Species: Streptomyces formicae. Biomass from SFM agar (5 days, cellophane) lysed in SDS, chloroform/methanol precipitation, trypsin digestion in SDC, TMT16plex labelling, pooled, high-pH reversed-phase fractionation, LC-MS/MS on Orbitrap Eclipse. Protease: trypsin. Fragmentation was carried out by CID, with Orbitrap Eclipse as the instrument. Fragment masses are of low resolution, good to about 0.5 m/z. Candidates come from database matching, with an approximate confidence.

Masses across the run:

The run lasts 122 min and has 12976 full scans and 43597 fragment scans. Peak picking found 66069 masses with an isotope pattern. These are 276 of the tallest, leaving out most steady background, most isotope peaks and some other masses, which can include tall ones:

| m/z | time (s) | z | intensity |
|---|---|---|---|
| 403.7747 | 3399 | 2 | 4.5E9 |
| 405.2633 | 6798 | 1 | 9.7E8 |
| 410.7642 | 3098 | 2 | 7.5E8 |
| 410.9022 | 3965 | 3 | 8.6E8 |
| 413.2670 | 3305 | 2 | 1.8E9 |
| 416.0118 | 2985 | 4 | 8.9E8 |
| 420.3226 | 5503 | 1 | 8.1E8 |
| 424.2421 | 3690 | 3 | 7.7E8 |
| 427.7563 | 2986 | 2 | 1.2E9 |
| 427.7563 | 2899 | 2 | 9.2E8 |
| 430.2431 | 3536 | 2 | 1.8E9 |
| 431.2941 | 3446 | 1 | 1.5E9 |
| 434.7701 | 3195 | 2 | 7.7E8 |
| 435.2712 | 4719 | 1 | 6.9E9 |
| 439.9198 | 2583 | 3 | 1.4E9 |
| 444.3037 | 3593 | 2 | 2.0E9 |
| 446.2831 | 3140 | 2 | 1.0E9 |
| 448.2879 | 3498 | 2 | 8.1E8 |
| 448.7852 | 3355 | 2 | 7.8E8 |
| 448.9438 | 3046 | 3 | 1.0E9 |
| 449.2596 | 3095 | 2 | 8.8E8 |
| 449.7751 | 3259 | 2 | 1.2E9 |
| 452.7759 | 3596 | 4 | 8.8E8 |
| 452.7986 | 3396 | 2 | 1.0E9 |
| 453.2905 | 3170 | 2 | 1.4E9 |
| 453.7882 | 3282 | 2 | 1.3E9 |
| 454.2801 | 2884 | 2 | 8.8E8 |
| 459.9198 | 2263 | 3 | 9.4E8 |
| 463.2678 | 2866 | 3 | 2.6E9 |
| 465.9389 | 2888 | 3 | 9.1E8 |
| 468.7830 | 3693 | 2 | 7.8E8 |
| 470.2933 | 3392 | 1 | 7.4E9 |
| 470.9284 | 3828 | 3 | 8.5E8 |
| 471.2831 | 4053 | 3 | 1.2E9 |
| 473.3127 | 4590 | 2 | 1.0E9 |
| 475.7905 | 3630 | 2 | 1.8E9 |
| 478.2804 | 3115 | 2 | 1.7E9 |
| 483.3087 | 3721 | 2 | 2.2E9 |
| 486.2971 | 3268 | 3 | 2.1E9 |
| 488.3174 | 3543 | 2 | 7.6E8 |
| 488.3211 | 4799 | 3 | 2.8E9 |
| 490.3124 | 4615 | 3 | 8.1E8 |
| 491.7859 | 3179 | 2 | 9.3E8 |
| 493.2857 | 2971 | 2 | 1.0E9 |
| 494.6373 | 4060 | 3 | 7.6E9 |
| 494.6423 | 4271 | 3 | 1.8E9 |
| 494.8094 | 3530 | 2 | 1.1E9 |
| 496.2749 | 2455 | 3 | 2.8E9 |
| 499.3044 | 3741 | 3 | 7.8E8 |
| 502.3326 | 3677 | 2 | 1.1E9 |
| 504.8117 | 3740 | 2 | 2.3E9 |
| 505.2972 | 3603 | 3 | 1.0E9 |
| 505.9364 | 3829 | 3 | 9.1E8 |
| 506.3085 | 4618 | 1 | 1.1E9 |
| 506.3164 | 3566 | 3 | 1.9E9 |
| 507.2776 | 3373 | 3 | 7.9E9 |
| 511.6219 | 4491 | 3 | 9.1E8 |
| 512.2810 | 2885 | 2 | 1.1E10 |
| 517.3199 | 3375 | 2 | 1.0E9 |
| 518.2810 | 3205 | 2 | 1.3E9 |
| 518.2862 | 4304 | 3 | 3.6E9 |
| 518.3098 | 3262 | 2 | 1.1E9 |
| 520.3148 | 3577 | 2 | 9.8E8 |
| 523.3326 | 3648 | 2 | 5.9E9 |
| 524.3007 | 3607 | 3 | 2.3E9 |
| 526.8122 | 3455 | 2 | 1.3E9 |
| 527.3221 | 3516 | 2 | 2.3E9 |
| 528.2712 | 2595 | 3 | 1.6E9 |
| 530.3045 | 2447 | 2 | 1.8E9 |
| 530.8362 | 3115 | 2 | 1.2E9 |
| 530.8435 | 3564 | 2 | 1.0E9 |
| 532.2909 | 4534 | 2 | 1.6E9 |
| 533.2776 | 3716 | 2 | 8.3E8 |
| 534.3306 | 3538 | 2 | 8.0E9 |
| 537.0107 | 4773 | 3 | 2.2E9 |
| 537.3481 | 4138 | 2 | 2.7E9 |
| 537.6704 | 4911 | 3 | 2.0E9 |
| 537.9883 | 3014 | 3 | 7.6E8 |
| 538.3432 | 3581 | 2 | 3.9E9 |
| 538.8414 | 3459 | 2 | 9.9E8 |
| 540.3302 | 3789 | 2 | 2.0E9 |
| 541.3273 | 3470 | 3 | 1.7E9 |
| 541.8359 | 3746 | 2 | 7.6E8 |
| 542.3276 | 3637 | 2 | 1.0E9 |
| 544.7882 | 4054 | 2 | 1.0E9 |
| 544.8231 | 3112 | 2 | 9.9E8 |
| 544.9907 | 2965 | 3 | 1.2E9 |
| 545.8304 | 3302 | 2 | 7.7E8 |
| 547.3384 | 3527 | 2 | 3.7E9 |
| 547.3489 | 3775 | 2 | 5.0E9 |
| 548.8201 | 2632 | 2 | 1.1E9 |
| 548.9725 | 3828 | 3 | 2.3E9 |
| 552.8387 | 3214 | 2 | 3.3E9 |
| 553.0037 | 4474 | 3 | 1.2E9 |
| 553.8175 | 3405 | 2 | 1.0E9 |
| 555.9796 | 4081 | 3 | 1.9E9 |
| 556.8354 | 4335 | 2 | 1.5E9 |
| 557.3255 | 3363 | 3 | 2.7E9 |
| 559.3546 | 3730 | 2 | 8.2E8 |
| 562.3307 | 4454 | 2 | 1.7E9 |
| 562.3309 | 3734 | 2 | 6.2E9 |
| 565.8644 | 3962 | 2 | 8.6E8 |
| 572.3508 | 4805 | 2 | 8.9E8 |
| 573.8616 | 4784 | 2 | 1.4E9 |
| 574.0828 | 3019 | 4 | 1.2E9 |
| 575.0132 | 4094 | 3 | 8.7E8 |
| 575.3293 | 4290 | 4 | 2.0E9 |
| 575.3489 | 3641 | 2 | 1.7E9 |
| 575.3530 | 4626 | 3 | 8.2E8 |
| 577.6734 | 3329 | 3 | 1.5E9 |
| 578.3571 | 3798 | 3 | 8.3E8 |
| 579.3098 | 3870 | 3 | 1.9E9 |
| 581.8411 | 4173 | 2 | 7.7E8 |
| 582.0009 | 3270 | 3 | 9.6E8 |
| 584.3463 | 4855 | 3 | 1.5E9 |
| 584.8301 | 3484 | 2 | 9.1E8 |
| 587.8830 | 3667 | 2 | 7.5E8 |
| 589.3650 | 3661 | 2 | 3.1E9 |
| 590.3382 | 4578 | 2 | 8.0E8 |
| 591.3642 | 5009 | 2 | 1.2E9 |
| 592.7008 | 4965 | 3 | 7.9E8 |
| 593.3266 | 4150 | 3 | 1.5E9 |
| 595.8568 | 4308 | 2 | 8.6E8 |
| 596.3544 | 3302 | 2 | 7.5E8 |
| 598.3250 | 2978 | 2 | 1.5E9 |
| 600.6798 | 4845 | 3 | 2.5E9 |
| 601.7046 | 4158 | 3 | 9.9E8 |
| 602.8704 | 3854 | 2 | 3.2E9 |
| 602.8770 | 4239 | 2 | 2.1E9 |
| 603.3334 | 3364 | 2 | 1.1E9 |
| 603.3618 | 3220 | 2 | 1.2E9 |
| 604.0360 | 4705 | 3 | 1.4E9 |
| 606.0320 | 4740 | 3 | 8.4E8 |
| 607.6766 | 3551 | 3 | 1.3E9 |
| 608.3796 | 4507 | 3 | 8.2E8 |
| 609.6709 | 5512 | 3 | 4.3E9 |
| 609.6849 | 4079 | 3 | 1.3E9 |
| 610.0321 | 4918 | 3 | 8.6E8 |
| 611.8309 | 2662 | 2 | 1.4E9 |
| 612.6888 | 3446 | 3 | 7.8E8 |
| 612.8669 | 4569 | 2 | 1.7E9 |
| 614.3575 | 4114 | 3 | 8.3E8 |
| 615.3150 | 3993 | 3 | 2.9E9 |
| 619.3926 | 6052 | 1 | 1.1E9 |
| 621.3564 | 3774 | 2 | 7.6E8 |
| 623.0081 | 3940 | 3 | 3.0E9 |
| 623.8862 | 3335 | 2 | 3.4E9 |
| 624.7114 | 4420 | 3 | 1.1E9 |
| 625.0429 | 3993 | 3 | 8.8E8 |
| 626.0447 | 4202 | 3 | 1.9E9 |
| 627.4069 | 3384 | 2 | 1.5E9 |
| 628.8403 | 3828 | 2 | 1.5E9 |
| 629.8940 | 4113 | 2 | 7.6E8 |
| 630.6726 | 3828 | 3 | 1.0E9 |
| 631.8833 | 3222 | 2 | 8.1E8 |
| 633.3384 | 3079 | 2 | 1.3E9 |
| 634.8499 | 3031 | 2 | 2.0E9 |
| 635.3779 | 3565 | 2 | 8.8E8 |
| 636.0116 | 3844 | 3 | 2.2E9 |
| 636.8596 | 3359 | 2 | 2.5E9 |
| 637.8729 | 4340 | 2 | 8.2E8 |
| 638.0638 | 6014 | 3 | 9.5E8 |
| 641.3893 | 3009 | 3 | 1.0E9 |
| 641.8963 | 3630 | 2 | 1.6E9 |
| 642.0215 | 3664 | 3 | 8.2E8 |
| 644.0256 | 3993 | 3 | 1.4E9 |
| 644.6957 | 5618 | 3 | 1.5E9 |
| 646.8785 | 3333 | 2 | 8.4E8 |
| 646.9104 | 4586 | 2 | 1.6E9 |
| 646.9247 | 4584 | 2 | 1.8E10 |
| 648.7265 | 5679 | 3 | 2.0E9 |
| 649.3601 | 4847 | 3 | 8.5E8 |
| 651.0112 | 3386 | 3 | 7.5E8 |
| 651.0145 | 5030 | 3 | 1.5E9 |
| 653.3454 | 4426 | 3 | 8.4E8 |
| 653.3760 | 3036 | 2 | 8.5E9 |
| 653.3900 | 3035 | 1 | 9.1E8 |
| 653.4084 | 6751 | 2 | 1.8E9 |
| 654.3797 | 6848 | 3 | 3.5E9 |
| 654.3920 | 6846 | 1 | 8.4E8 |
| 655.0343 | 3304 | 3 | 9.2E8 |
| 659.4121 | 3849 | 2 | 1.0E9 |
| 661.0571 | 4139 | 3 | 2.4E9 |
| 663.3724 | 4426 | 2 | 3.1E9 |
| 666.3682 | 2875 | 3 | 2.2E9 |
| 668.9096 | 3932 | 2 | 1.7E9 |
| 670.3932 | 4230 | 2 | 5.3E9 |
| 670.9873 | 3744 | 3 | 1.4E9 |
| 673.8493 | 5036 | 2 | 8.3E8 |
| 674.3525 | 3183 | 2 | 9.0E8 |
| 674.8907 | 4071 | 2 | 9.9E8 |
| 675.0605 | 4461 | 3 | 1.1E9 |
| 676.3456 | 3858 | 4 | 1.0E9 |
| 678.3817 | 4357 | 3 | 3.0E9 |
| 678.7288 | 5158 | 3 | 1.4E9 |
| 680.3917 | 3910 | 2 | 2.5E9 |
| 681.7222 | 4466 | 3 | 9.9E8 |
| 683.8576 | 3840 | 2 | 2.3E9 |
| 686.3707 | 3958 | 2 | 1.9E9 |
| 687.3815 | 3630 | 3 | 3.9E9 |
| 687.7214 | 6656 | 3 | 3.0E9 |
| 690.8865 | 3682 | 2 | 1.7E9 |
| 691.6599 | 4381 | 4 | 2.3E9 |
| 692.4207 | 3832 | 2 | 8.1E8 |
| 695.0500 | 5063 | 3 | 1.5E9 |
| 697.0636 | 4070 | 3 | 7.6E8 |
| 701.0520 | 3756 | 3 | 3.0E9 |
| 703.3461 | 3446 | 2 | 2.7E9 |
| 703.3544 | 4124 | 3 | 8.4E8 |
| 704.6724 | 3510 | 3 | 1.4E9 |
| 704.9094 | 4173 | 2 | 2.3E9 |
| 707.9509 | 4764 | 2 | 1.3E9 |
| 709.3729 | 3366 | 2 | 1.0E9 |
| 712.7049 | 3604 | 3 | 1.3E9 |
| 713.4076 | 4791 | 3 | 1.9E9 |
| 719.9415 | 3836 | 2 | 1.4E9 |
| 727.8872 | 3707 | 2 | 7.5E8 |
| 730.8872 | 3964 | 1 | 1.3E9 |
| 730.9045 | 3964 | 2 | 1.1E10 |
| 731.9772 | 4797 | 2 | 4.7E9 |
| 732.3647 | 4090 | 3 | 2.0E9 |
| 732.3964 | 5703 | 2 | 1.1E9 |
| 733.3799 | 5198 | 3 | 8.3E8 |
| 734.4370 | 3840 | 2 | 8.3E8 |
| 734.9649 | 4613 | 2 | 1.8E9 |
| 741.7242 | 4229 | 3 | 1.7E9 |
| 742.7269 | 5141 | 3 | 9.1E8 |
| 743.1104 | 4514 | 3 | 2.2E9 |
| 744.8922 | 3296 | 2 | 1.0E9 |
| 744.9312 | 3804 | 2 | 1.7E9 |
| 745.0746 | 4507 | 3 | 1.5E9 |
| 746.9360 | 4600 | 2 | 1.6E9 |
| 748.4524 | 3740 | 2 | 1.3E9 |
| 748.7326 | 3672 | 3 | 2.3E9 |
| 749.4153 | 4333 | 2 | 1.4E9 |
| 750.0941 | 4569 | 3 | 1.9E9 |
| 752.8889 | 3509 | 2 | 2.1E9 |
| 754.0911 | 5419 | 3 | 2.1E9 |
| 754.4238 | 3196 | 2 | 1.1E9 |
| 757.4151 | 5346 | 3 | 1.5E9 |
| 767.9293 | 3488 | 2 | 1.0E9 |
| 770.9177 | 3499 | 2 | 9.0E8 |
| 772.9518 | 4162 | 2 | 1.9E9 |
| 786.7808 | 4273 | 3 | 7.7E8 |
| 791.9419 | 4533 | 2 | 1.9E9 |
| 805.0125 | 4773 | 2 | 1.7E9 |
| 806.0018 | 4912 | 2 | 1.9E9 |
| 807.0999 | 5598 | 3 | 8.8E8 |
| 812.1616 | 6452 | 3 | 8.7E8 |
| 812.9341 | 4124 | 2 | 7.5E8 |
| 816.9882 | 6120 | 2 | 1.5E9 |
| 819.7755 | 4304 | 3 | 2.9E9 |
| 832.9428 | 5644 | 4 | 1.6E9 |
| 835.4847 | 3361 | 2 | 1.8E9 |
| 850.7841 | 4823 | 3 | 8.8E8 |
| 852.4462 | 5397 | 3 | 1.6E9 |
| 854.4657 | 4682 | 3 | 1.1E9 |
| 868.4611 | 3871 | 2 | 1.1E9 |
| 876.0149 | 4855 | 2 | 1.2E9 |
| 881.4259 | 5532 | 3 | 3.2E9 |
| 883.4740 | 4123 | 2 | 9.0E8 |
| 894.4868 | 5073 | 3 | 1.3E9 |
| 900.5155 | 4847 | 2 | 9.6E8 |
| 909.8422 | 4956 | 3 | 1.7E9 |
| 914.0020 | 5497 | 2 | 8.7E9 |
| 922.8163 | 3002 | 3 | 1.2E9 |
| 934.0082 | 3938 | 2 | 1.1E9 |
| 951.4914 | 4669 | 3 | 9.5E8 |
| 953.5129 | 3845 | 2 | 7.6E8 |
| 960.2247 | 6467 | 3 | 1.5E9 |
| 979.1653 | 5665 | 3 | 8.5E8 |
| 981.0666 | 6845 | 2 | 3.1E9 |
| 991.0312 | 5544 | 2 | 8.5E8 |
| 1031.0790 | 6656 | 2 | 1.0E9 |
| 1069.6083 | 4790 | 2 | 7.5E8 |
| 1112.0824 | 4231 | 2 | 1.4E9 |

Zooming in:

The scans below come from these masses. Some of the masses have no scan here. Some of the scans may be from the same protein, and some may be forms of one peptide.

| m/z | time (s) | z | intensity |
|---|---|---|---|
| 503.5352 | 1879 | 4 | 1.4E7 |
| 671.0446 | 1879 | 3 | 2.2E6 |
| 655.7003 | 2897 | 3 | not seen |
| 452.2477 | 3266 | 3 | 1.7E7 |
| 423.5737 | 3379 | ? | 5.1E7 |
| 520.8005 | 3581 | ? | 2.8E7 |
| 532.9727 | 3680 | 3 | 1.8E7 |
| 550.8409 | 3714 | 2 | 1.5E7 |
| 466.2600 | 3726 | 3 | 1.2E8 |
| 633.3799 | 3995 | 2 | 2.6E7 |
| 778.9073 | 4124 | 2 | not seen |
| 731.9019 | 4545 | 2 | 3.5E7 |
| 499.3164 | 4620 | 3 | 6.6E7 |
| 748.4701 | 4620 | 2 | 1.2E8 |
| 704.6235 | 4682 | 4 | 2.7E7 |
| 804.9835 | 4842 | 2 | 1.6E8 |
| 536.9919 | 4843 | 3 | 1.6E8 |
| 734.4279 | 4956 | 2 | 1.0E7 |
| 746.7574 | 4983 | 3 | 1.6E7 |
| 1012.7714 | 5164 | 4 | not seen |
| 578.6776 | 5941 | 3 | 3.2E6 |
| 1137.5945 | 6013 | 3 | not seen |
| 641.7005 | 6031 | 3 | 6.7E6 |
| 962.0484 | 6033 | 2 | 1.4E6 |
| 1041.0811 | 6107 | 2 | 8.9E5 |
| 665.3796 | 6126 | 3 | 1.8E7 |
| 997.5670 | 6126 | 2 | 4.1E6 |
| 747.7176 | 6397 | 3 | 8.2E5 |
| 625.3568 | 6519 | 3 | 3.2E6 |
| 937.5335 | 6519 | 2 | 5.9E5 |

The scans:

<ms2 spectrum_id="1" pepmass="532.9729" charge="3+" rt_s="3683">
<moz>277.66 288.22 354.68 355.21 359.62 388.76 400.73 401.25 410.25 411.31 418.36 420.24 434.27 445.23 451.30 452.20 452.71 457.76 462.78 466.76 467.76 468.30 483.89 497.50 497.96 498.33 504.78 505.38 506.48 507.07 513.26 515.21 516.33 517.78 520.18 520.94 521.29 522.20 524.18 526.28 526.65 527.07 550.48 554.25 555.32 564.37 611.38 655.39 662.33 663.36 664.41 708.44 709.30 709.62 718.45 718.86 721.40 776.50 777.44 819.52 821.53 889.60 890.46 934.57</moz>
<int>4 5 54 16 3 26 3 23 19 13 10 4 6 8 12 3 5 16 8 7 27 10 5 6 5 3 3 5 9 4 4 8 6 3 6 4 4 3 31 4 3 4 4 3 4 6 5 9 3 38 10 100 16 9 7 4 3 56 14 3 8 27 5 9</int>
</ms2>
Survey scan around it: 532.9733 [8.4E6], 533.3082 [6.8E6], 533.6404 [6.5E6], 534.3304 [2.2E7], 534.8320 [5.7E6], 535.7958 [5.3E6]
Match: (tmtpro)-SDGVLLPGHELR 0.99
From: Methylated-DNA-[protein]-cysteine S-methyltransferase DNA binding domain-containing protein (KY5_5301, A0A291QF29)
Peak labels: 288.22 is y2 | 354.68 is y6^2 | 388.76 is b5^2 | 445.23 is b6^2 | 467.76 is y8^2 | 554.25 is y4 | 564.37 is b3 | 611.38 is y5 | 655.39 is b10^2 | 663.36 is b4 | 664.41 is b4 iso1 | 708.44 is y6 | 709.30 is y6 iso1 | 776.50 is b5 | 777.44 is b5 iso1 | 821.53 is y7 | 889.60 is b6 | 890.46 is b6 iso1 | 934.57 is y8

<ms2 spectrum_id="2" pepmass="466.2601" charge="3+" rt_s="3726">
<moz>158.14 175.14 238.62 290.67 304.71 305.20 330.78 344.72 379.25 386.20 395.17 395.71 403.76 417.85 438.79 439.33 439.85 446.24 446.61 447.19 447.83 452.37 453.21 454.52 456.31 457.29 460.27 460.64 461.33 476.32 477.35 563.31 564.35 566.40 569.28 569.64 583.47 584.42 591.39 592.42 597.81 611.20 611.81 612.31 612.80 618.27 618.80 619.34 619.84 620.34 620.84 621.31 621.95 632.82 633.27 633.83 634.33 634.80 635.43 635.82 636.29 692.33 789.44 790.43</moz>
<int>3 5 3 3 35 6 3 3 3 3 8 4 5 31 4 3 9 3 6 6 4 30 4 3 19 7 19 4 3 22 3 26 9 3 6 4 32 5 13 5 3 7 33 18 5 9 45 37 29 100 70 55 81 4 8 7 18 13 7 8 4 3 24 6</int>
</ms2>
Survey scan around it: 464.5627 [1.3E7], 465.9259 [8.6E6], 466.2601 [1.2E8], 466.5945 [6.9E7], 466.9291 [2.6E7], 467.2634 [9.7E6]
Match: (tmtpro)-FRPESPFGR 0.99
From: Oxidoreductase (KY5_4724, A0A291QDQ1)
Peak labels: 175.14 is y1 | 304.71 is b2^2 | 379.25 is y3 | 395.17 is y7^2 | 417.85 is b4^2 | 452.37 is b1 | 453.21 is b1 iso1 | 460.27 is p-H2O^3 | 476.32 is y4 | 477.35 is y4 iso1 | 563.31 is y5 | 564.35 is y5 iso1 | 583.47 is b7^2 | 591.39 is b2-NH3 | 592.42 is b2-NH3 iso1 | 611.81 is b8^2 | 692.33 is y6 | 789.44 is y7 | 790.43 is y7 iso1

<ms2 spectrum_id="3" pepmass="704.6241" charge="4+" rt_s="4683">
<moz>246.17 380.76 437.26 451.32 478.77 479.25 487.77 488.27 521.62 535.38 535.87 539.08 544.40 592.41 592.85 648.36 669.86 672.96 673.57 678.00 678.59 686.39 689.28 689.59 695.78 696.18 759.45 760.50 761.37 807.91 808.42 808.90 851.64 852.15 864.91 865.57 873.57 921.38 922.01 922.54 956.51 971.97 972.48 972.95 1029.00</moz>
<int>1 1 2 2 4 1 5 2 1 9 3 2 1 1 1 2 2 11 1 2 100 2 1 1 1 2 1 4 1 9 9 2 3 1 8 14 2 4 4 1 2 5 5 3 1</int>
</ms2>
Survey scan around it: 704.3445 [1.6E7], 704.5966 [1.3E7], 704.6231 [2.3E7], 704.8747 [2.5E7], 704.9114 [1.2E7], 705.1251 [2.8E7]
Match: (tmtpro)-LGVDALTINPGLDESRPTETADAR 0.90
From: Mannose-1-phosphate guanylyltransferase / Phosphomannomutase (KY5_1117c, A0A291Q3S1)
Peak labels: 678.59 is b11^2 | 760.50 is b5 | 761.37 is b5 iso1 | 807.91 is y15^2 | 864.91 is y16^2 | 873.57 is b6 | 921.38 is y17^2 | 971.97 is y18^2

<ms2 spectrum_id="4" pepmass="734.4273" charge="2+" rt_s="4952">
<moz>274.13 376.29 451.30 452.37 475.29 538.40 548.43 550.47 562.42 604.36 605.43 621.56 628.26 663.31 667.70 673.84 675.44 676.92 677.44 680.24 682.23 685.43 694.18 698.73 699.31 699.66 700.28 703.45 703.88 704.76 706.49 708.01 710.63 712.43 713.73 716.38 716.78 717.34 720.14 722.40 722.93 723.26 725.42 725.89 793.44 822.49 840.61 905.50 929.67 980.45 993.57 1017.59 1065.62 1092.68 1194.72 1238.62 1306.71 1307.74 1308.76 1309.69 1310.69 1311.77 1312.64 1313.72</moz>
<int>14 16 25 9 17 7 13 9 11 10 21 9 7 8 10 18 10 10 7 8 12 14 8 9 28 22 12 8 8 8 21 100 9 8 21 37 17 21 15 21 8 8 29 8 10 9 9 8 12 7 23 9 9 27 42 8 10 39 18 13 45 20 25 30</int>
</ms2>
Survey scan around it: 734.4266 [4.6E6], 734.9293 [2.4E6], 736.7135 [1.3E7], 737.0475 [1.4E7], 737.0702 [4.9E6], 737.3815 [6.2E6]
Match: (tmtpro)-AVSIFGSVEVR 0.99
From: Uncharacterized protein (KY5_5171, A0A291QEQ5)
Peak labels: 274.13 is y2 | 376.29 is b1 | 475.29 is b2 | 562.42 is b3 | 628.26 is y6-H2O | 675.44 is b4 | 725.42 is p-H2O^2 | 793.44 is y7 | 822.49 is b5 | 993.57 is y9 | 1065.62 is b8 | 1092.68 is y10 | 1194.72 is b9

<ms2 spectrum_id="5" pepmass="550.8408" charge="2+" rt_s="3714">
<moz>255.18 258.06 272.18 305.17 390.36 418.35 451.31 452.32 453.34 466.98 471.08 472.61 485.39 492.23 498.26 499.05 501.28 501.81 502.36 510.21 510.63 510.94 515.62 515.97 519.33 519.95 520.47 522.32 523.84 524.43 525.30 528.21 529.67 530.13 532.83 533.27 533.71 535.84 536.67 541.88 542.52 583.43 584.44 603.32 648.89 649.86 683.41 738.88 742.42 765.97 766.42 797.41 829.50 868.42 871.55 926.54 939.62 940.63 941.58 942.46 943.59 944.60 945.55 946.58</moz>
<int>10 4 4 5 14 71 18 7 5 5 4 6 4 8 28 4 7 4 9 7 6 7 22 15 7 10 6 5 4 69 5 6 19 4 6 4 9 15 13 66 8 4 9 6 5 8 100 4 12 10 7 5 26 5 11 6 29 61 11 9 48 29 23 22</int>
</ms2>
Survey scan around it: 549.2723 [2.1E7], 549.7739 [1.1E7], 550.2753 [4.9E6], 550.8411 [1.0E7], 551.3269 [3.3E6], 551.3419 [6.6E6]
Match: (tmtpro)-LPGGLSPR 0.99
From: Biotin carboxylase (KY5_0510, A0A291Q1Z6)
Peak labels: 255.18 is y2-NH3 | 272.18 is y2 | 390.36 is a1 | 418.35 is b1 | 515.62 is b2 | 541.88 is p-H2O^2 | 683.41 is y7 | 742.42 is b5 | 829.50 is b6 | 926.54 is b7

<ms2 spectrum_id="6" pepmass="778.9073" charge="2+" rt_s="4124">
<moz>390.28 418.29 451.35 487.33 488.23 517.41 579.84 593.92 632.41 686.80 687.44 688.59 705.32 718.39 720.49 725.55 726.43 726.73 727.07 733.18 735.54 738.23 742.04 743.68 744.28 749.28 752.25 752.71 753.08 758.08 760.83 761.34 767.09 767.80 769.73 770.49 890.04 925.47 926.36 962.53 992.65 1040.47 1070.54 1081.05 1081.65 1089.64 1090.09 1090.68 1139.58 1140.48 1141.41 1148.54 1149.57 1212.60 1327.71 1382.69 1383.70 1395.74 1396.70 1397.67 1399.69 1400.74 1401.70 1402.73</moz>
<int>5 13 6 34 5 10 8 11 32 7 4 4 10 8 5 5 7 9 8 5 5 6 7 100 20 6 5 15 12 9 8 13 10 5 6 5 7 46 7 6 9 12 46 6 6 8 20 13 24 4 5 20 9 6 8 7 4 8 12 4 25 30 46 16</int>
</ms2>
Match: (tmtpro)-LVDYC(cam)DAAGIR 0.99
From: Oxidoreductase (KY5_4724, A0A291QDQ1)
Peak labels: 390.28 is a1 | 418.29 is b1 | 487.33 is y5 | 488.23 is y5 iso1 | 517.41 is b2 | 632.41 is b3 | 744.28 is y7-H2O | 925.47 is y8 | 926.36 is y8 iso1 | 1040.47 is y9 | 1070.54 is b6 | 1139.58 is y10 | 1140.48 is y10 iso1 | 1212.60 is b8 | 1382.69 is b10 | 1383.70 is b10 iso1

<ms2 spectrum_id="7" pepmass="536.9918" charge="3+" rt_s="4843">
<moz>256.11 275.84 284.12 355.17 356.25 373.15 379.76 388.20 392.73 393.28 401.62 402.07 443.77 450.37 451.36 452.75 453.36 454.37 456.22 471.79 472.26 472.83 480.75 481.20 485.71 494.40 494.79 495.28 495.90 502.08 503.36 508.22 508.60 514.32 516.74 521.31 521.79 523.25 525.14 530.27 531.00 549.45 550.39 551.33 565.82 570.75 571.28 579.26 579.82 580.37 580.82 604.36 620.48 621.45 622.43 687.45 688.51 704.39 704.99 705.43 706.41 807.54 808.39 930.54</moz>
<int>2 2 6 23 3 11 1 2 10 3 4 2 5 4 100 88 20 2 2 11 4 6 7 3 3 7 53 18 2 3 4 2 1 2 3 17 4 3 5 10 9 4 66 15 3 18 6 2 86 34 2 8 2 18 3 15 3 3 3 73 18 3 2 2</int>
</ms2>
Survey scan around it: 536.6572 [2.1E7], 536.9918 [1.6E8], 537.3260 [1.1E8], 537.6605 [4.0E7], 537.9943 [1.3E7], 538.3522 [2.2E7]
Match: (tmtpro)-DLATPWAVK(tmtpro) 0.99
From: Mannose-1-phosphate guanylyltransferase / Phosphomannomutase (KY5_1117c, A0A291Q3S1)
Peak labels: 392.73 is b5-H2O^2 | 451.36 is y1 | 452.75 is y5^2 | 494.79 is b6^2 | 503.36 is y6^2 | 521.31 is b7-H2O^2 | 530.27 is b7^2 | 550.39 is y2 | 551.33 is y2 iso1 | 570.75 is b8-H2O^2 | 579.82 is b8^2 | 604.36 is b3 | 621.45 is y3 | 622.43 is y3 iso1 | 687.45 is b4-H2O | 688.51 is b4-H2O iso1 | 705.43 is b4 | 706.41 is b4 iso1 | 807.54 is y4 | 808.39 is y4 iso1

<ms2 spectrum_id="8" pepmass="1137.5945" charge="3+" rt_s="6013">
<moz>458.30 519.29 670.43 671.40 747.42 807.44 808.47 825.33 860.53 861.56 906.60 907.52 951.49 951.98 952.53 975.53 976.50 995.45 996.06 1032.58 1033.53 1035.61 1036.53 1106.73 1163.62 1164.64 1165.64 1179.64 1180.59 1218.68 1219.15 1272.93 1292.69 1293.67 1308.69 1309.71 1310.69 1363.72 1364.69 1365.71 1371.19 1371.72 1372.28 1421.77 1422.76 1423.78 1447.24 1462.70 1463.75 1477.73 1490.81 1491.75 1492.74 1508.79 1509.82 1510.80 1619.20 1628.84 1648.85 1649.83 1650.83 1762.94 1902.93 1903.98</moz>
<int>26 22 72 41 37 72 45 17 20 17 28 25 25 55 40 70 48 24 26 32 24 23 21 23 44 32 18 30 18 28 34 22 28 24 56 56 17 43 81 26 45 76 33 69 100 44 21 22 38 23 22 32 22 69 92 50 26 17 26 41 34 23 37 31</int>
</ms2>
Match: (tmtpro)-VDVELDGFEISPGVWVAEGAEVHPDAVLR selected as M+1 0.99
From: Mannose-1-phosphate guanylyltransferase / Phosphomannomutase (KY5_1117c, A0A291Q3S1)
Peak labels: 458.30 is y4 | 519.29 is b2 | 670.43 is y6 | 671.40 is y6 iso1 | 747.42 is b4 | 807.44 is y7 | 808.47 is y7 iso1 | 825.33 is y15^2 | 860.53 is b5 | 906.60 is y8 | 951.98 is y18^2 | 975.53 is b6 | 976.50 is b6 iso1 | 995.45 is y19^2 | 1032.58 is b7 | 1033.53 is b7 iso1 | 1035.61 is y9 | 1106.73 is y10 | 1163.62 is y11 | 1164.64 is y11 iso1 | 1179.64 is b8 | 1180.59 is b8 iso1 | 1292.69 is y12 | 1293.67 is y12 iso1 | 1308.69 is b9 | 1309.71 is b9 iso1 | 1363.72 is y13 | 1371.19 is b23^2 | 1421.77 is b10 | 1462.70 is y14 | 1490.81 is b11-H2O | 1508.79 is b11 | 1648.85 is y15

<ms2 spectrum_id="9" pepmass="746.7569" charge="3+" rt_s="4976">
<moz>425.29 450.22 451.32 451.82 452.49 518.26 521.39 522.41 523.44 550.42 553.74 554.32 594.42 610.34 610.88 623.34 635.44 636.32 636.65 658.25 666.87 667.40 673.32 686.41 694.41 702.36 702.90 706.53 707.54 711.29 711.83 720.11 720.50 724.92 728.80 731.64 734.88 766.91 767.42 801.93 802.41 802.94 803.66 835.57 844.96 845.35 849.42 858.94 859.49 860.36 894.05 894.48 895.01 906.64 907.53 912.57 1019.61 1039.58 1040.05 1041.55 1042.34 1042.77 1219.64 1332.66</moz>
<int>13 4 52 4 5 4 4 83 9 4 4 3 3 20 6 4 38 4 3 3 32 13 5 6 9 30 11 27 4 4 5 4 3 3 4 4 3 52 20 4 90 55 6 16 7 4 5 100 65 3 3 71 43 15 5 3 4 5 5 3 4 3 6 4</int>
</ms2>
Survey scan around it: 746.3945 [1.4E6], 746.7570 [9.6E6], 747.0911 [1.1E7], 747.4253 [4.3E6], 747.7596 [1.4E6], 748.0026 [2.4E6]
Match: (tmtpro)-RSDADGEAILAEALAK(tmtpro) 0.99
From: RNA polymerase-binding protein RbpA (rbpA, A0ABY3WSX2)
Peak labels: 425.29 is b5^2 | 451.32 is y1 | 518.26 is b7^2 | 522.41 is y2 | 523.44 is y2 iso1 | 553.74 is b8^2 | 610.34 is b9^2 | 635.44 is y3 | 636.32 is y3 iso1 | 666.87 is b10^2 or y10^2 | 702.36 is b11^2 | 706.53 is y4 | 707.54 is y4 iso1 | 766.91 is b12^2 | 802.41 is b13^2 | 835.57 is y5 | 849.42 is b5 | 858.94 is b14^2 | 894.48 is b15^2 | 906.64 is y6 | 907.53 is y6 iso1 | 1019.61 is y7 | 1219.64 is b9 | 1332.66 is b10

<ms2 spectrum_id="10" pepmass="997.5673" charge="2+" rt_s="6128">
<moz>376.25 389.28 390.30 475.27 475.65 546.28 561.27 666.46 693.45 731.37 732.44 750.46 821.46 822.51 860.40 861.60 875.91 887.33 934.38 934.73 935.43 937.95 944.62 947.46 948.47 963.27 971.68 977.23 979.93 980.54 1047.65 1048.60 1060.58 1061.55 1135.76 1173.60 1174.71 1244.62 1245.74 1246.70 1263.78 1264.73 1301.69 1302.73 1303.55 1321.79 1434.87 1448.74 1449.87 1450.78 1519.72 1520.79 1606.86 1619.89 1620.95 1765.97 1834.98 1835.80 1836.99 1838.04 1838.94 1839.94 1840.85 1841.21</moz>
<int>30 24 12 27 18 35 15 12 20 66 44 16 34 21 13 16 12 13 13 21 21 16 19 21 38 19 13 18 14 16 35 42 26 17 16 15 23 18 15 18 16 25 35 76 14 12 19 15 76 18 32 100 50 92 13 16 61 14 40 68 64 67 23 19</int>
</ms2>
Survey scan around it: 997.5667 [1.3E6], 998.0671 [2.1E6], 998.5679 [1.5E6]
Match: (tmtpro)-AVAFGALLSEGIGDTIR 0.99
From: 4-hydroxy-3-methylbut-2-en-1-yl diphosphate synthase (flavodoxin) (ispG, A0A291QKR2)
Peak labels: 376.25 is b1 | 389.28 is y3 | 475.27 is b2 | 546.28 is b3 | 561.27 is y5 | 693.45 is b4 | 731.37 is y7 | 750.46 is b5 | 821.46 is b6 | 822.51 is b6 iso1 | 860.40 is y8 | 934.73 is b7 | 947.46 is y9 | 1047.65 is b8 | 1060.58 is y10 | 1061.55 is y10 iso1 | 1173.60 is y11 | 1244.62 is y12 | 1263.78 is b10 | 1301.69 is y13 | 1302.73 is b11-H2O | 1303.55 is b11-H2O iso1 | 1448.74 is y14 | 1519.72 is y15

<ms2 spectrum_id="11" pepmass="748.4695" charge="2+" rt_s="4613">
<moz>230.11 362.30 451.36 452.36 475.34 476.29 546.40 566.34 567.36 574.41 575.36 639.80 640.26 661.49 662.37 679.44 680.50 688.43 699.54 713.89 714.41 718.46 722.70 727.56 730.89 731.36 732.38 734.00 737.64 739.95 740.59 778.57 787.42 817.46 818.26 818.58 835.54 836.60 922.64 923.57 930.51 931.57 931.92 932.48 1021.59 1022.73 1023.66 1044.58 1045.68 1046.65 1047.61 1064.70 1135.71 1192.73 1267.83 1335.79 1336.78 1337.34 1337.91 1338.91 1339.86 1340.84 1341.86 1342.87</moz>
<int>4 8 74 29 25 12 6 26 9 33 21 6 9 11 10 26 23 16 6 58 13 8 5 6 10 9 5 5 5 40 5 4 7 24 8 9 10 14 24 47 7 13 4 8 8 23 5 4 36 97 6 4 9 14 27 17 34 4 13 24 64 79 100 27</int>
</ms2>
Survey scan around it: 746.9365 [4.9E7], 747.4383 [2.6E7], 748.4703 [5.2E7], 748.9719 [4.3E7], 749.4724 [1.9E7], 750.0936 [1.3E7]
Match: (tmtpro)-GLVSGVLDK(tmtpro) 0.99
From: Enoyl-CoA hydratase / 3-hydroxyacyl-CoA dehydrogenase / 3-hydroxybutyryl-CoA epimerase (KY5_6197c, A0A291QIE8)
Peak labels: 362.30 is b1 | 451.36 is y1 | 452.36 is y1 iso1 | 475.34 is b2 | 546.40 is a3 | 566.34 is y2 | 567.36 is y2 iso1 | 574.41 is b3 | 661.49 is b4 | 679.44 is y3 | 718.46 is b5 | 739.95 is p-H2O^2 | 778.57 is y4 | 817.46 is b6 | 818.26 is b6 iso1 | 835.54 is y5 | 922.64 is y6 | 930.51 is b7 | 1021.59 is y7 | 1045.68 is b8

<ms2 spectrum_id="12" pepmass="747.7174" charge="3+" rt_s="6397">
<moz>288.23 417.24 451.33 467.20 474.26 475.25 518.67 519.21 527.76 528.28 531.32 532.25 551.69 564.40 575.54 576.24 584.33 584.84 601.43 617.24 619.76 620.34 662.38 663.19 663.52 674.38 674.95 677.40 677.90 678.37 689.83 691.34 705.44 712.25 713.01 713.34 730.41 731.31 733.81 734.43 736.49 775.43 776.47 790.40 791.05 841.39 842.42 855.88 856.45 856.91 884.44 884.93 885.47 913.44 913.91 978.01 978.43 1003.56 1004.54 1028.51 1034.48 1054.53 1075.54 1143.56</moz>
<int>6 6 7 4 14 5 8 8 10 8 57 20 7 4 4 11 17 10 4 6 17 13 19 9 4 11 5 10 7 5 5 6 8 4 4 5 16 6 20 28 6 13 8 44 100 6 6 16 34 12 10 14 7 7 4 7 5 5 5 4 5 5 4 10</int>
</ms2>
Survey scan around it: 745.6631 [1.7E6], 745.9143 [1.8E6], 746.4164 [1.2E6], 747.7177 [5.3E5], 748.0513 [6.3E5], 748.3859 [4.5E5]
Match: (tmtpro)-FDAEDTALADLIMGGELR 0.90
From: Enoyl-CoA hydratase / 3-hydroxyacyl-CoA dehydrogenase / 3-hydroxybutyryl-CoA epimerase (KY5_6197c, A0A291QIE8)
Peak labels: 288.23 is y2 | 417.24 is y3 | 474.26 is y4 | 475.25 is y4 iso1 | 531.32 is y5 | 532.25 is y5 iso1 | 619.76 is b9^2 | 662.38 is y6 | 663.19 is y6 iso1 | 677.40 is b10^2 | 733.81 is b11^2 | 775.43 is y7 | 776.47 is y7 iso1 | 790.40 is b12^2 | 855.88 is b13^2 | 884.93 is b14^2 | 1003.56 is y9 | 1054.53 is b7

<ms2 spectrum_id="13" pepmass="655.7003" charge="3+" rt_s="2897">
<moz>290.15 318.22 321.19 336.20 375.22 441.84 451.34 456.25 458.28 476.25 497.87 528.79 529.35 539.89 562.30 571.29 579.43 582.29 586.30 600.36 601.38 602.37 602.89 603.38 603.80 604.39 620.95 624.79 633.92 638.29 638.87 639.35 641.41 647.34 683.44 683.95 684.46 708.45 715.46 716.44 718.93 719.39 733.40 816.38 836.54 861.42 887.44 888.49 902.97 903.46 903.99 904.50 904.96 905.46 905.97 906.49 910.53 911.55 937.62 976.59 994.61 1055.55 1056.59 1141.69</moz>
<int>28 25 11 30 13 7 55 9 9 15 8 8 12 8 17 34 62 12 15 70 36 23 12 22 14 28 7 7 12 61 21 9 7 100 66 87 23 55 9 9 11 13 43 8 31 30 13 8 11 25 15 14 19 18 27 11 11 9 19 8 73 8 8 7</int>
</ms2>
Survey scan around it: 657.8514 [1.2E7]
Match: (tmtpro)-RPSPPAPAATDAPGSLR 0.90
From: Uncharacterized protein (KY5_5171, A0A291QEQ5)
Peak labels: 375.22 is y3 | 529.35 is y5 | 539.89 is b8^2 | 582.29 is y6-H2O | 600.36 is y6 | 601.38 is y6 iso1 | 683.44 is b11^2 | 715.46 is y7 | 719.39 is b12^2 | 816.38 is y8 | 887.44 is y9 | 888.49 is y9 iso1 | 910.53 is b6 | 1055.55 is y11

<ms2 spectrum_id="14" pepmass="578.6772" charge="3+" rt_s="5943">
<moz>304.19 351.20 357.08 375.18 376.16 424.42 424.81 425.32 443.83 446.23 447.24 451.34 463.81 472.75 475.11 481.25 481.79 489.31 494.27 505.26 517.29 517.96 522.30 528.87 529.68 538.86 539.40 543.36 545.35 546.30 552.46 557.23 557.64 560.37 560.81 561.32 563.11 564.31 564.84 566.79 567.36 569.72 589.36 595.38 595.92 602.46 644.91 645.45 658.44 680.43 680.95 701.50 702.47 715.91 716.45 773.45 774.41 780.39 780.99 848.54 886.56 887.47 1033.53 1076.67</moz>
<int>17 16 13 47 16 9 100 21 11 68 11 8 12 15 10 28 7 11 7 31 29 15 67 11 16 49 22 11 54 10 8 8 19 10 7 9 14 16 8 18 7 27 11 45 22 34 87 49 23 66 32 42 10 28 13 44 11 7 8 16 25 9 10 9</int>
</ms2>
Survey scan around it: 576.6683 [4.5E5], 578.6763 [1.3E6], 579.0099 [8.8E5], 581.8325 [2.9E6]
Match: (tmtpro)-ALLVM(ox)LDLVAAER 0.99
From: Mannose-1-phosphate guanylyltransferase / Phosphomannomutase (KY5_1117c, A0A291Q3S1)
Peak labels: 304.19 is y2 | 375.18 is y3 | 376.16 is y3 iso1 | 443.83 is y8^2 | 446.23 is y4 | 447.24 is y4 iso1 | 481.25 is b6^2 | 489.31 is b2 | 517.29 is y9^2 | 538.86 is b7^2 | 545.35 is y5 | 546.30 is y5 iso1 | 566.79 is y10^2 | 595.38 is b8^2 | 602.46 is b3 | 644.91 is b9^2 | 658.44 is y6 | 701.50 is b4 | 702.47 is b4 iso1 | 715.91 is b11^2 | 773.45 is y7 | 774.41 is y7 iso1 | 780.39 is b12^2 | 848.54 is b5 | 886.56 is y8 | 887.47 is y8 iso1 | 1033.53 is y9 | 1076.67 is b7

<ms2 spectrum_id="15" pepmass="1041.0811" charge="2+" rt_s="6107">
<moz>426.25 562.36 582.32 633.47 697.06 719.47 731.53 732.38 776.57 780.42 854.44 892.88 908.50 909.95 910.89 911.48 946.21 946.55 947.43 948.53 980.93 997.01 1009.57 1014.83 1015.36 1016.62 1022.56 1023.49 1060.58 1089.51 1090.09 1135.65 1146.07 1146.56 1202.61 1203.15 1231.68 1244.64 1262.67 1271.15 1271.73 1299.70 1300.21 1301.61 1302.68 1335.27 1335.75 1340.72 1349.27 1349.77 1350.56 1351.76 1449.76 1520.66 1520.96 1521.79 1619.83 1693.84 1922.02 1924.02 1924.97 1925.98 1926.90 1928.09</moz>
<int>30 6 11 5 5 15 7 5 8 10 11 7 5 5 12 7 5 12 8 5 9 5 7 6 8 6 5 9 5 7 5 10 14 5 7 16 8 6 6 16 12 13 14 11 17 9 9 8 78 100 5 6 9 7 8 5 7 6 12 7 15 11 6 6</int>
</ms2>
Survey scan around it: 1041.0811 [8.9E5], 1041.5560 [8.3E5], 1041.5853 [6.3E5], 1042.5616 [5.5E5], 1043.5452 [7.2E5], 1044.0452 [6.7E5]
Against scan 10, the neutral mass is about 87.03 Da heavier. The peaks in common include scan 10's y7, y10, y12 and y13. Shifted by that mass: that scan's b2 to 562.36 (b3 here), b3 to 633.47 (b4 here), b4 to 780.42 (b5 here), b6 to 908.50 (b7 here).
Match: (tmtpro)-SAVAFGALLSEGIGDTIR 0.90
From: 4-hydroxy-3-methylbut-2-en-1-yl diphosphate synthase (flavodoxin) (ispG, A0A291QKR2)
Peak labels: 562.36 is b3 | 633.47 is b4 | 731.53 is y7 | 780.42 is b5 | 908.50 is b7 | 1060.58 is y10 | 1244.64 is y12 | 1301.61 is y13 | 1520.96 is b13 | 1521.79 is b13 iso1

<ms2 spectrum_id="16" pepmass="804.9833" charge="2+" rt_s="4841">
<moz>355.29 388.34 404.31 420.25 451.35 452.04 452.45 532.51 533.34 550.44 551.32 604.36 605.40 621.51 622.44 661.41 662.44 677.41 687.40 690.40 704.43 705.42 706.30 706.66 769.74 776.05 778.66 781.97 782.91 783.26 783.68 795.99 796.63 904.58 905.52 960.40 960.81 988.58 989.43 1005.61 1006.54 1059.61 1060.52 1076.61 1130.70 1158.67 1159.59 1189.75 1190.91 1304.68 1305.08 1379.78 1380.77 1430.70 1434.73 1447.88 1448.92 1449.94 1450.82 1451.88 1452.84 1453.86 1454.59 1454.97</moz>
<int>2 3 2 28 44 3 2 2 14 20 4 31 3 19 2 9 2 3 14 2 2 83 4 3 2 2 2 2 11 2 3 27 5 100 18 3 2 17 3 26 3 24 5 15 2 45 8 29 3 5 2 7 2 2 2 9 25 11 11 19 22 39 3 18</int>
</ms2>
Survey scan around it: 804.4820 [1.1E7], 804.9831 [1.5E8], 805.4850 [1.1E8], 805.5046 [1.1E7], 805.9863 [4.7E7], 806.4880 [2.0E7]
The same neutral mass as scan 7, in a different charge state and at about the same time. Shared peaks include scan 7's b3, b4, y1, y2 and y3.
Match: (tmtpro)-DLATPWAVK(tmtpro) 0.99
From: Mannose-1-phosphate guanylyltransferase / Phosphomannomutase (KY5_1117c, A0A291Q3S1)
Peak labels: 420.25 is b1 | 451.35 is y1 | 533.34 is b2 | 550.44 is y2 | 551.32 is y2 iso1 | 604.36 is b3 | 605.40 is b3 iso1 | 621.51 is y3 | 622.44 is y3 iso1 | 677.41 is a4 | 687.40 is b4-H2O | 705.42 is b4 | 706.30 is b4 iso1 | 795.99 is p-H2O^2 | 904.58 is y5 | 905.52 is y5 iso1 | 988.58 is b6 | 989.43 is b6 iso1 | 1005.61 is y6 | 1006.54 is y6 iso1 | 1059.61 is b7 | 1060.52 is b7 iso1 | 1076.61 is y7 | 1158.67 is b8 | 1159.59 is b8 iso1 | 1189.75 is y8 | 1190.91 is y8 iso1

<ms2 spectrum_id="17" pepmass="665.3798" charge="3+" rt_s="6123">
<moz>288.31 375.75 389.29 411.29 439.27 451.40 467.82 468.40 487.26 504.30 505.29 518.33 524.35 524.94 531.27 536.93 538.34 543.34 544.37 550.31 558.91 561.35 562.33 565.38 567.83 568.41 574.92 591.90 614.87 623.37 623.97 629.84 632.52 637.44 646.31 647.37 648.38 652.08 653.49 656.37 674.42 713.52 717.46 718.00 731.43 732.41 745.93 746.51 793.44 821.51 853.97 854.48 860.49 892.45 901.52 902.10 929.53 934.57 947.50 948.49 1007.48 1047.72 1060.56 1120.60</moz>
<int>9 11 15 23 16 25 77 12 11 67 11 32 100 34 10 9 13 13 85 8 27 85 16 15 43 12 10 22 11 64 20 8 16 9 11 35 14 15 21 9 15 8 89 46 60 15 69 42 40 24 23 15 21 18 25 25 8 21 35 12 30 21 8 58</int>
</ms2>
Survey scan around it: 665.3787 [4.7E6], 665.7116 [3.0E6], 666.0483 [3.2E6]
The same neutral mass as scan 10, in a different charge state and at about the same time. The peaks in common include scan 10's b7, b8, y3, y5, y7, y8, y9 and y10.
Match: (tmtpro)-AVAFGALLSEGIGDTIR 0.99
From: 4-hydroxy-3-methylbut-2-en-1-yl diphosphate synthase (flavodoxin) (ispG, A0A291QKR2)
Peak labels: 288.31 is y2 | 389.29 is y3 | 487.26 is y4-NH3 | 504.30 is y4 | 505.29 is y4 iso1 | 518.33 is a3 | 524.35 is b8^2 | 531.27 is y10^2 | 543.34 is y5-H2O | 558.91 is b9-H2O^2 | 561.35 is y5 | 562.33 is y5 iso1 | 567.83 is b9^2 | 632.52 is b10^2 | 656.37 is y6-H2O | 674.42 is y6 | 713.52 is y7-H2O | 717.46 is b12^2 | 731.43 is y7 | 732.41 is y7 iso1 | 745.93 is b13^2 | 821.51 is b6 | 853.97 is b15^2 | 860.49 is y8 | 901.52 is b16-H2O^2 | 929.53 is y9-H2O | 934.57 is b7 | 947.50 is y9 | 948.49 is y9 iso1 | 1047.72 is b8 | 1060.56 is y10

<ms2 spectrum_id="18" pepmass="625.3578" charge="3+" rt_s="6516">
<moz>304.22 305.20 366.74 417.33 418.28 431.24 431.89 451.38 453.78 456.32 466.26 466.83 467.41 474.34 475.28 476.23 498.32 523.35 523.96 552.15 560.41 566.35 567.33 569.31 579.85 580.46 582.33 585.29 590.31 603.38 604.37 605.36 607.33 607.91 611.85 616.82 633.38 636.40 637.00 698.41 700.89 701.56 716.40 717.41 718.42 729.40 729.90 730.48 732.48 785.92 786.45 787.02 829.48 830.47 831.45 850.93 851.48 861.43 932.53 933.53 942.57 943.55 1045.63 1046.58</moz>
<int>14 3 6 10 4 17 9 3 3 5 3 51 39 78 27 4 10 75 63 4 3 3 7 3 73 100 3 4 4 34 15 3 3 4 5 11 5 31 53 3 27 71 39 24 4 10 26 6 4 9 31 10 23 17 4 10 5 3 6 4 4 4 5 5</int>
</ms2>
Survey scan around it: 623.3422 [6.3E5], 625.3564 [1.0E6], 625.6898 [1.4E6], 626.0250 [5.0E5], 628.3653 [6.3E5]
Match: (tmtpro)-AADAVEALIIEGLER 0.99
From: Peptidyl-tRNA hydrolase (pth, A0A291QA45)
Peak labels: 304.22 is y2 | 417.33 is y3 | 418.28 is y3 iso1 | 456.32 is y4-H2O | 466.83 is b7^2 | 474.34 is y4 | 475.28 is y4 iso1 | 498.32 is y9-H2O^2 | 523.35 is b8^2 | 579.85 is b9^2 | 603.38 is y5 | 604.37 is y5 iso1 | 633.38 is b4 | 636.40 is b10^2 | 698.41 is y6-H2O | 700.89 is b11^2 | 716.40 is y6 | 729.90 is b12^2 | 732.48 is b5 | 786.45 is b13^2 | 829.48 is y7 | 850.93 is b14^2 | 861.43 is b6 | 932.53 is b7 | 933.53 is b7 iso1 | 942.57 is y8 | 1045.63 is b8

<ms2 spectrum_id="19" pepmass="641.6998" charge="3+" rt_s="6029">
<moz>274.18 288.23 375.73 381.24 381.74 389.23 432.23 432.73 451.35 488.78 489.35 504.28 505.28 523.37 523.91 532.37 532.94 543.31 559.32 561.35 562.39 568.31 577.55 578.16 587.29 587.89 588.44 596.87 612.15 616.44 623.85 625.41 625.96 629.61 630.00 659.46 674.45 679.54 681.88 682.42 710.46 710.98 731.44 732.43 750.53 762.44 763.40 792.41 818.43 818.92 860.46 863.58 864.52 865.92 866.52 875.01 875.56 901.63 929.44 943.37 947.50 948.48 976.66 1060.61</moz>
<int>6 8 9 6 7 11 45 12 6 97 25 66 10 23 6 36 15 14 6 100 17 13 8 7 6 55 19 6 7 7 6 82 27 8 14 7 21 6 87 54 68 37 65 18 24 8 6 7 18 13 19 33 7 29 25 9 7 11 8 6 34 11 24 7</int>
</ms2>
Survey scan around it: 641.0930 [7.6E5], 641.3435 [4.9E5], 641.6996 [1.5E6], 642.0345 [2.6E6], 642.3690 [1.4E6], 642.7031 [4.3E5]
Relative to scan 17, this peptide measures about 71.04 Da lighter. Shared peaks include scan 17's y3, y4, y5, y6, y7, y8, y9 and y10. Moved by the same mass, divided by the ion's charge: that scan's b6 to 750.53 (b5 here), b7 to 863.58 (b6 here), b8 to 976.66 (b7 here), b9^2 to 532.37 (b8^2 here), b10^2 to 596.87 (b9^2 here).
Match: (tmtpro)-VAFGALLSEGIGDTIR 0.99
From: 4-hydroxy-3-methylbut-2-en-1-yl diphosphate synthase (flavodoxin) (ispG, A0A291QKR2)
Peak labels: 288.23 is y2 | 389.23 is y3 | 504.28 is y4 | 505.28 is y4 iso1 | 523.37 is b8-H2O^2 | 532.37 is b8^2 | 543.31 is y5-H2O | 561.35 is y5 | 562.39 is y5 iso1 | 587.29 is y11^2 | 596.87 is b9^2 | 616.44 is b10-H2O^2 | 625.41 is b10^2 | 674.45 is y6 | 679.54 is b4 | 681.88 is b11^2 | 710.46 is b12^2 | 731.44 is y7 | 750.53 is b5 | 818.43 is b14^2 | 860.46 is y8 | 863.58 is b6 | 864.52 is b6 iso1 | 875.01 is b15^2 | 947.50 is y9 | 948.48 is y9 iso1 | 976.66 is b7 | 1060.61 is y10

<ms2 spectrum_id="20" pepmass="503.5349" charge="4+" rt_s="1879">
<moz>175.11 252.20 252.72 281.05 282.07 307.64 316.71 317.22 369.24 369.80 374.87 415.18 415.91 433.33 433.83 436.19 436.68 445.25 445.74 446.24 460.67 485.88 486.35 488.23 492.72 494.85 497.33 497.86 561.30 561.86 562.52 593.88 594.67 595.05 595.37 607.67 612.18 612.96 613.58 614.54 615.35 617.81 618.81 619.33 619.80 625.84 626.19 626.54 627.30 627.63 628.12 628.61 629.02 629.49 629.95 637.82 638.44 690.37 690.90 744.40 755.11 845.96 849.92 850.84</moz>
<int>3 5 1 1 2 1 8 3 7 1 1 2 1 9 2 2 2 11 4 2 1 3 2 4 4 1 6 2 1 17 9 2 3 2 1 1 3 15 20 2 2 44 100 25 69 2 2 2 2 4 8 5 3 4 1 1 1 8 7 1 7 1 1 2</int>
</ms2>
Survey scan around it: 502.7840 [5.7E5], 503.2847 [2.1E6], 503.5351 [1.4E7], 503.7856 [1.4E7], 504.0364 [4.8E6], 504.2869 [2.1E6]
Match: (tmtpro)-K(tmtpro)QQEQEEATRR 0.99
From: Signal recognition particle protein (ffh, A0A291QGU9)
Peak labels: 175.11 is y1 | 252.20 is y4^2 | 316.71 is y5^2 | 369.24 is b1^2 | 433.33 is b2^2 | 445.25 is y7^2 | 486.35 is y4-NH3 | 497.33 is b3^2 | 561.86 is b4^2 | 612.96 is b10^3 | 690.37 is b6^2 | 755.11 is b7^2

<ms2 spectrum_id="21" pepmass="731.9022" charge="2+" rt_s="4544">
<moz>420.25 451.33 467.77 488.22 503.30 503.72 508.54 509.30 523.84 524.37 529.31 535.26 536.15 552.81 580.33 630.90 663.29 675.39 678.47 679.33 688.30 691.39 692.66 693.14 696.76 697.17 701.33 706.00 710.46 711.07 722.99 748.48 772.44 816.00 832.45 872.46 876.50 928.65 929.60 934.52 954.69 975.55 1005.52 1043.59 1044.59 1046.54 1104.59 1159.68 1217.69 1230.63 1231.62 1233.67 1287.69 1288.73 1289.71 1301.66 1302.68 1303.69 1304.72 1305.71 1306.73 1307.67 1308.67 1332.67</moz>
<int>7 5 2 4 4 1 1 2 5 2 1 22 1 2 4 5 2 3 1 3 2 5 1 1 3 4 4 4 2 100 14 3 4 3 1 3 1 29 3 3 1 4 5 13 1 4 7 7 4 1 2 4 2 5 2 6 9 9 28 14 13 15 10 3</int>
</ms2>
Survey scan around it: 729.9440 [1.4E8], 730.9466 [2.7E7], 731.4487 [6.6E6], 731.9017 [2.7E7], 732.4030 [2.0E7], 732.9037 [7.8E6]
Match: (tmtpro)-DDGVGWAVIAR 0.99
From: Hydrogenase maturation protease (KY5_7214, A0A291QKY4)
Peak labels: 420.25 is b1 | 535.26 is b2 | 536.15 is b2 iso1 | 691.39 is b4 | 722.99 is p-H2O^2 | 748.48 is b5 | 772.44 is y7 | 928.65 is y9 | 929.60 is y9 iso1 | 934.52 is b6 | 1005.52 is b7 | 1043.59 is y10 | 1044.59 is y10 iso1 | 1104.59 is b8 | 1217.69 is b9 | 1288.73 is b10 | 1289.71 is b10 iso1

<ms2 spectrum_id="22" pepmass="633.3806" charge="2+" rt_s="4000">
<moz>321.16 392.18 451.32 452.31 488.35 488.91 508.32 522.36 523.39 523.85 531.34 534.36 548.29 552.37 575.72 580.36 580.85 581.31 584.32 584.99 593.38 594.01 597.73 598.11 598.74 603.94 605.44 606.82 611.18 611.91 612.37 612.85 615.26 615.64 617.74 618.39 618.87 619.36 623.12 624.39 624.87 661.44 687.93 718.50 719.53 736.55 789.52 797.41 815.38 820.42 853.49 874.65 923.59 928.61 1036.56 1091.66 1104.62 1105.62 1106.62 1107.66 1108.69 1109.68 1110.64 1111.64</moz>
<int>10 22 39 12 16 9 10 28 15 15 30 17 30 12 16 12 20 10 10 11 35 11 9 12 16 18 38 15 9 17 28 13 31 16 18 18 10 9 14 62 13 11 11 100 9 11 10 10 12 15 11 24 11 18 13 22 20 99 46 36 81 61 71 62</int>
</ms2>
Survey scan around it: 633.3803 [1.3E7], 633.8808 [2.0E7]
Match: (tmtpro)-SAAALPLYR 0.99
From: AAA family ATPase (J4032_22950, A0ABY3WTQ7)
Peak labels: 321.16 is y2-NH3 | 392.18 is b1 | 451.32 is y3 | 452.31 is y3 iso1 | 534.36 is b3 | 548.29 is y4 | 605.44 is b4 | 624.39 is p-H2O^2 | 661.44 is y5 | 718.50 is b5 | 719.53 is b5 iso1 | 874.65 is y8 | 928.61 is b7 | 1091.66 is b8

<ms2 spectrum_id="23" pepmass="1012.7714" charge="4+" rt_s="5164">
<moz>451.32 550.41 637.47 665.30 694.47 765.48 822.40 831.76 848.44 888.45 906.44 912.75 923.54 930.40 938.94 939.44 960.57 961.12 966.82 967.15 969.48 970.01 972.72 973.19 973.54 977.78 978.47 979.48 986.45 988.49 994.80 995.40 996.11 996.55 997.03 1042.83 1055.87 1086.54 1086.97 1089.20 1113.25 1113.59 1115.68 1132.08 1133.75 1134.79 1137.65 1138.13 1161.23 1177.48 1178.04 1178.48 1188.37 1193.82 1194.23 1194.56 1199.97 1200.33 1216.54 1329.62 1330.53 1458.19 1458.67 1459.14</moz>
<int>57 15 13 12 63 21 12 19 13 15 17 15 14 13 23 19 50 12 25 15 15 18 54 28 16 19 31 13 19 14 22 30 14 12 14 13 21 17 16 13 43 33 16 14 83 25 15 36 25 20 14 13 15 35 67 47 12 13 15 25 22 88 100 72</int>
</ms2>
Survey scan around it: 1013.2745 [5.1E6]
Match: (tmtpro)-NYFGDGEELGM(ox)ELTYANEEK(tmtpro)PLGTAGSVK(tmtpro) 0.99
From: Mannose-1-phosphate guanylyltransferase / Phosphomannomutase (KY5_1117c, A0A291Q3S1)
Peak labels: 451.32 is y1 | 550.41 is y2 | 637.47 is y3 | 694.47 is y4 | 765.48 is y5 | 888.45 is y19^3 or b13^2 | 912.75 is y12^2 | 923.54 is y7 | 938.94 is b14^2 | 996.11 is y14-H2O^2 | 1086.54 is y15^2 | 1113.25 is b17^2 | 1115.68 is y9-H2O | 1133.75 is y9 | 1134.79 is y9 iso1 | 1177.48 is b18^2 | 1193.82 is y17^2 | 1216.54 is b8 | 1329.62 is b9 | 1330.53 is b9 iso1 | 1458.67 is b20^2

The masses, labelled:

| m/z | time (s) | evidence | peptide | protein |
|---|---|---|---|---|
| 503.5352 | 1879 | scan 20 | (tmtpro)-K(tmtpro)QQEQEEATRR | ffh |
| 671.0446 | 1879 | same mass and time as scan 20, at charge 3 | (tmtpro)-K(tmtpro)QQEQEEATRR | ffh |
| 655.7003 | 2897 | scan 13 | (tmtpro)-RPSPPAPAATDAPGSLR | Uncharacterized protein (A0A291QEQ5) |
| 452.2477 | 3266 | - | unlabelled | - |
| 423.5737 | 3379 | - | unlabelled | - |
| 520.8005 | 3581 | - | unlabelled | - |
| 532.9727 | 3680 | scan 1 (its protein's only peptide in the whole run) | (tmtpro)-SDGVLLPGHELR | Methylated-DNA-[protein]-cysteine S-methyltransferase DNA binding domain-containing protein (A0A291QF29) (rests on one peptide) |
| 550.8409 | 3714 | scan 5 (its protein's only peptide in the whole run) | (tmtpro)-LPGGLSPR | Biotin carboxylase (A0A291Q1Z6) (rests on one peptide) |
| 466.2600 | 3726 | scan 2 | (tmtpro)-FRPESPFGR | Oxidoreductase (A0A291QDQ1) |
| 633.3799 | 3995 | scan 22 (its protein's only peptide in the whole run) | (tmtpro)-SAAALPLYR | AAA family ATPase (A0ABY3WTQ7) (rests on one peptide) |
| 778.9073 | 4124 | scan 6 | (tmtpro)-LVDYC(cam)DAAGIR | Oxidoreductase (A0A291QDQ1) |
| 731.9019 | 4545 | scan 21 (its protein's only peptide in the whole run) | (tmtpro)-DDGVGWAVIAR | Hydrogenase maturation protease (A0A291QKY4) (rests on one peptide) |
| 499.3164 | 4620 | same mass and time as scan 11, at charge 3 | (tmtpro)-GLVSGVLDK(tmtpro) | Enoyl-CoA hydratase / 3-hydroxyacyl-CoA dehydrogenase / 3-hydroxybutyryl-CoA epimerase (A0A291QIE8) |
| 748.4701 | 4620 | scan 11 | (tmtpro)-GLVSGVLDK(tmtpro) | Enoyl-CoA hydratase / 3-hydroxyacyl-CoA dehydrogenase / 3-hydroxybutyryl-CoA epimerase (A0A291QIE8) |
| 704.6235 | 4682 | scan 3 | (tmtpro)-LGVDALTINPGLDESRPTETADAR | Mannose-1-phosphate guanylyltransferase / Phosphomannomutase (A0A291Q3S1) |
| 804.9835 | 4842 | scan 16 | (tmtpro)-DLATPWAVK(tmtpro) | Mannose-1-phosphate guanylyltransferase / Phosphomannomutase (A0A291Q3S1) |
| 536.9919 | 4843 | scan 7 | (tmtpro)-DLATPWAVK(tmtpro) | Mannose-1-phosphate guanylyltransferase / Phosphomannomutase (A0A291Q3S1) |
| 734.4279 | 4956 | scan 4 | (tmtpro)-AVSIFGSVEVR | Uncharacterized protein (A0A291QEQ5) |
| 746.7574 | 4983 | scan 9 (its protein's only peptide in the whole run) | (tmtpro)-RSDADGEAILAEALAK(tmtpro) | rbpA (rests on one peptide) |
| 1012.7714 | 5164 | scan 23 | (tmtpro)-NYFGDGEELGM(ox)ELTYANEEK(tmtpro)PLGTAGSVK(tmtpro) | Mannose-1-phosphate guanylyltransferase / Phosphomannomutase (A0A291Q3S1) |
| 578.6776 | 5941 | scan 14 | (tmtpro)-ALLVM(ox)LDLVAAER | Mannose-1-phosphate guanylyltransferase / Phosphomannomutase (A0A291Q3S1) |
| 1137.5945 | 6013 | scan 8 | (tmtpro)-VDVELDGFEISPGVWVAEGAEVHPDAVLR selected as M+1 | Mannose-1-phosphate guanylyltransferase / Phosphomannomutase (A0A291Q3S1) |
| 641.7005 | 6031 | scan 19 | (tmtpro)-VAFGALLSEGIGDTIR | ispG |
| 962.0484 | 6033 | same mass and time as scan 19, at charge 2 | (tmtpro)-VAFGALLSEGIGDTIR | ispG |
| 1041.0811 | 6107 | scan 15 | (tmtpro)-SAVAFGALLSEGIGDTIR | ispG |
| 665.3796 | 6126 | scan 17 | (tmtpro)-AVAFGALLSEGIGDTIR | ispG |
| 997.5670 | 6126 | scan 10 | (tmtpro)-AVAFGALLSEGIGDTIR | ispG |
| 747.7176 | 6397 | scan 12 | (tmtpro)-FDAEDTALADLIMGGELR | Enoyl-CoA hydratase / 3-hydroxyacyl-CoA dehydrogenase / 3-hydroxybutyryl-CoA epimerase (A0A291QIE8) |
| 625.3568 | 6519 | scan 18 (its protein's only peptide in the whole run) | (tmtpro)-AADAVEALIIEGLER | pth (rests on one peptide) |
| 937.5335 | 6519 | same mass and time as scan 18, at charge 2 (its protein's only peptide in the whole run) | (tmtpro)-AADAVEALIIEGLER | pth (rests on one peptide) |

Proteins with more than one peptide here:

- Scans 2 and 6: 2 peptides of Oxidoreductase (KY5_4724, A0A291QDQ1). These scans cover residues 66-76 and 228-236 of its 400 residues.
- Scans 3, 7, 8, 14, 16 and 23: 5 peptides of Mannose-1-phosphate guanylyltransferase / Phosphomannomutase (KY5_1117c, A0A291Q3S1). These scans cover residues 62-90, 237-265, 573-596, 640-652 and 752-760 of its 831 residues.
- Scans 4 and 13: 2 peptides of Uncharacterized protein (KY5_5171, A0A291QEQ5). These scans cover residues 6-22 and 152-162 of its 229 residues.
- Scans 10, 15, 17 and 19: 3 peptides of 4-hydroxy-3-methylbut-2-en-1-yl diphosphate synthase (flavodoxin) (ispG, A0A291QKR2). These scans cover residues 234-251 of its 388 residues.
- Scans 11 and 12: 2 peptides of Enoyl-CoA hydratase / 3-hydroxyacyl-CoA dehydrogenase / 3-hydroxybutyryl-CoA epimerase (KY5_6197c, A0A291QIE8). These scans cover residues 294-311 and 406-414 of its 710 residues.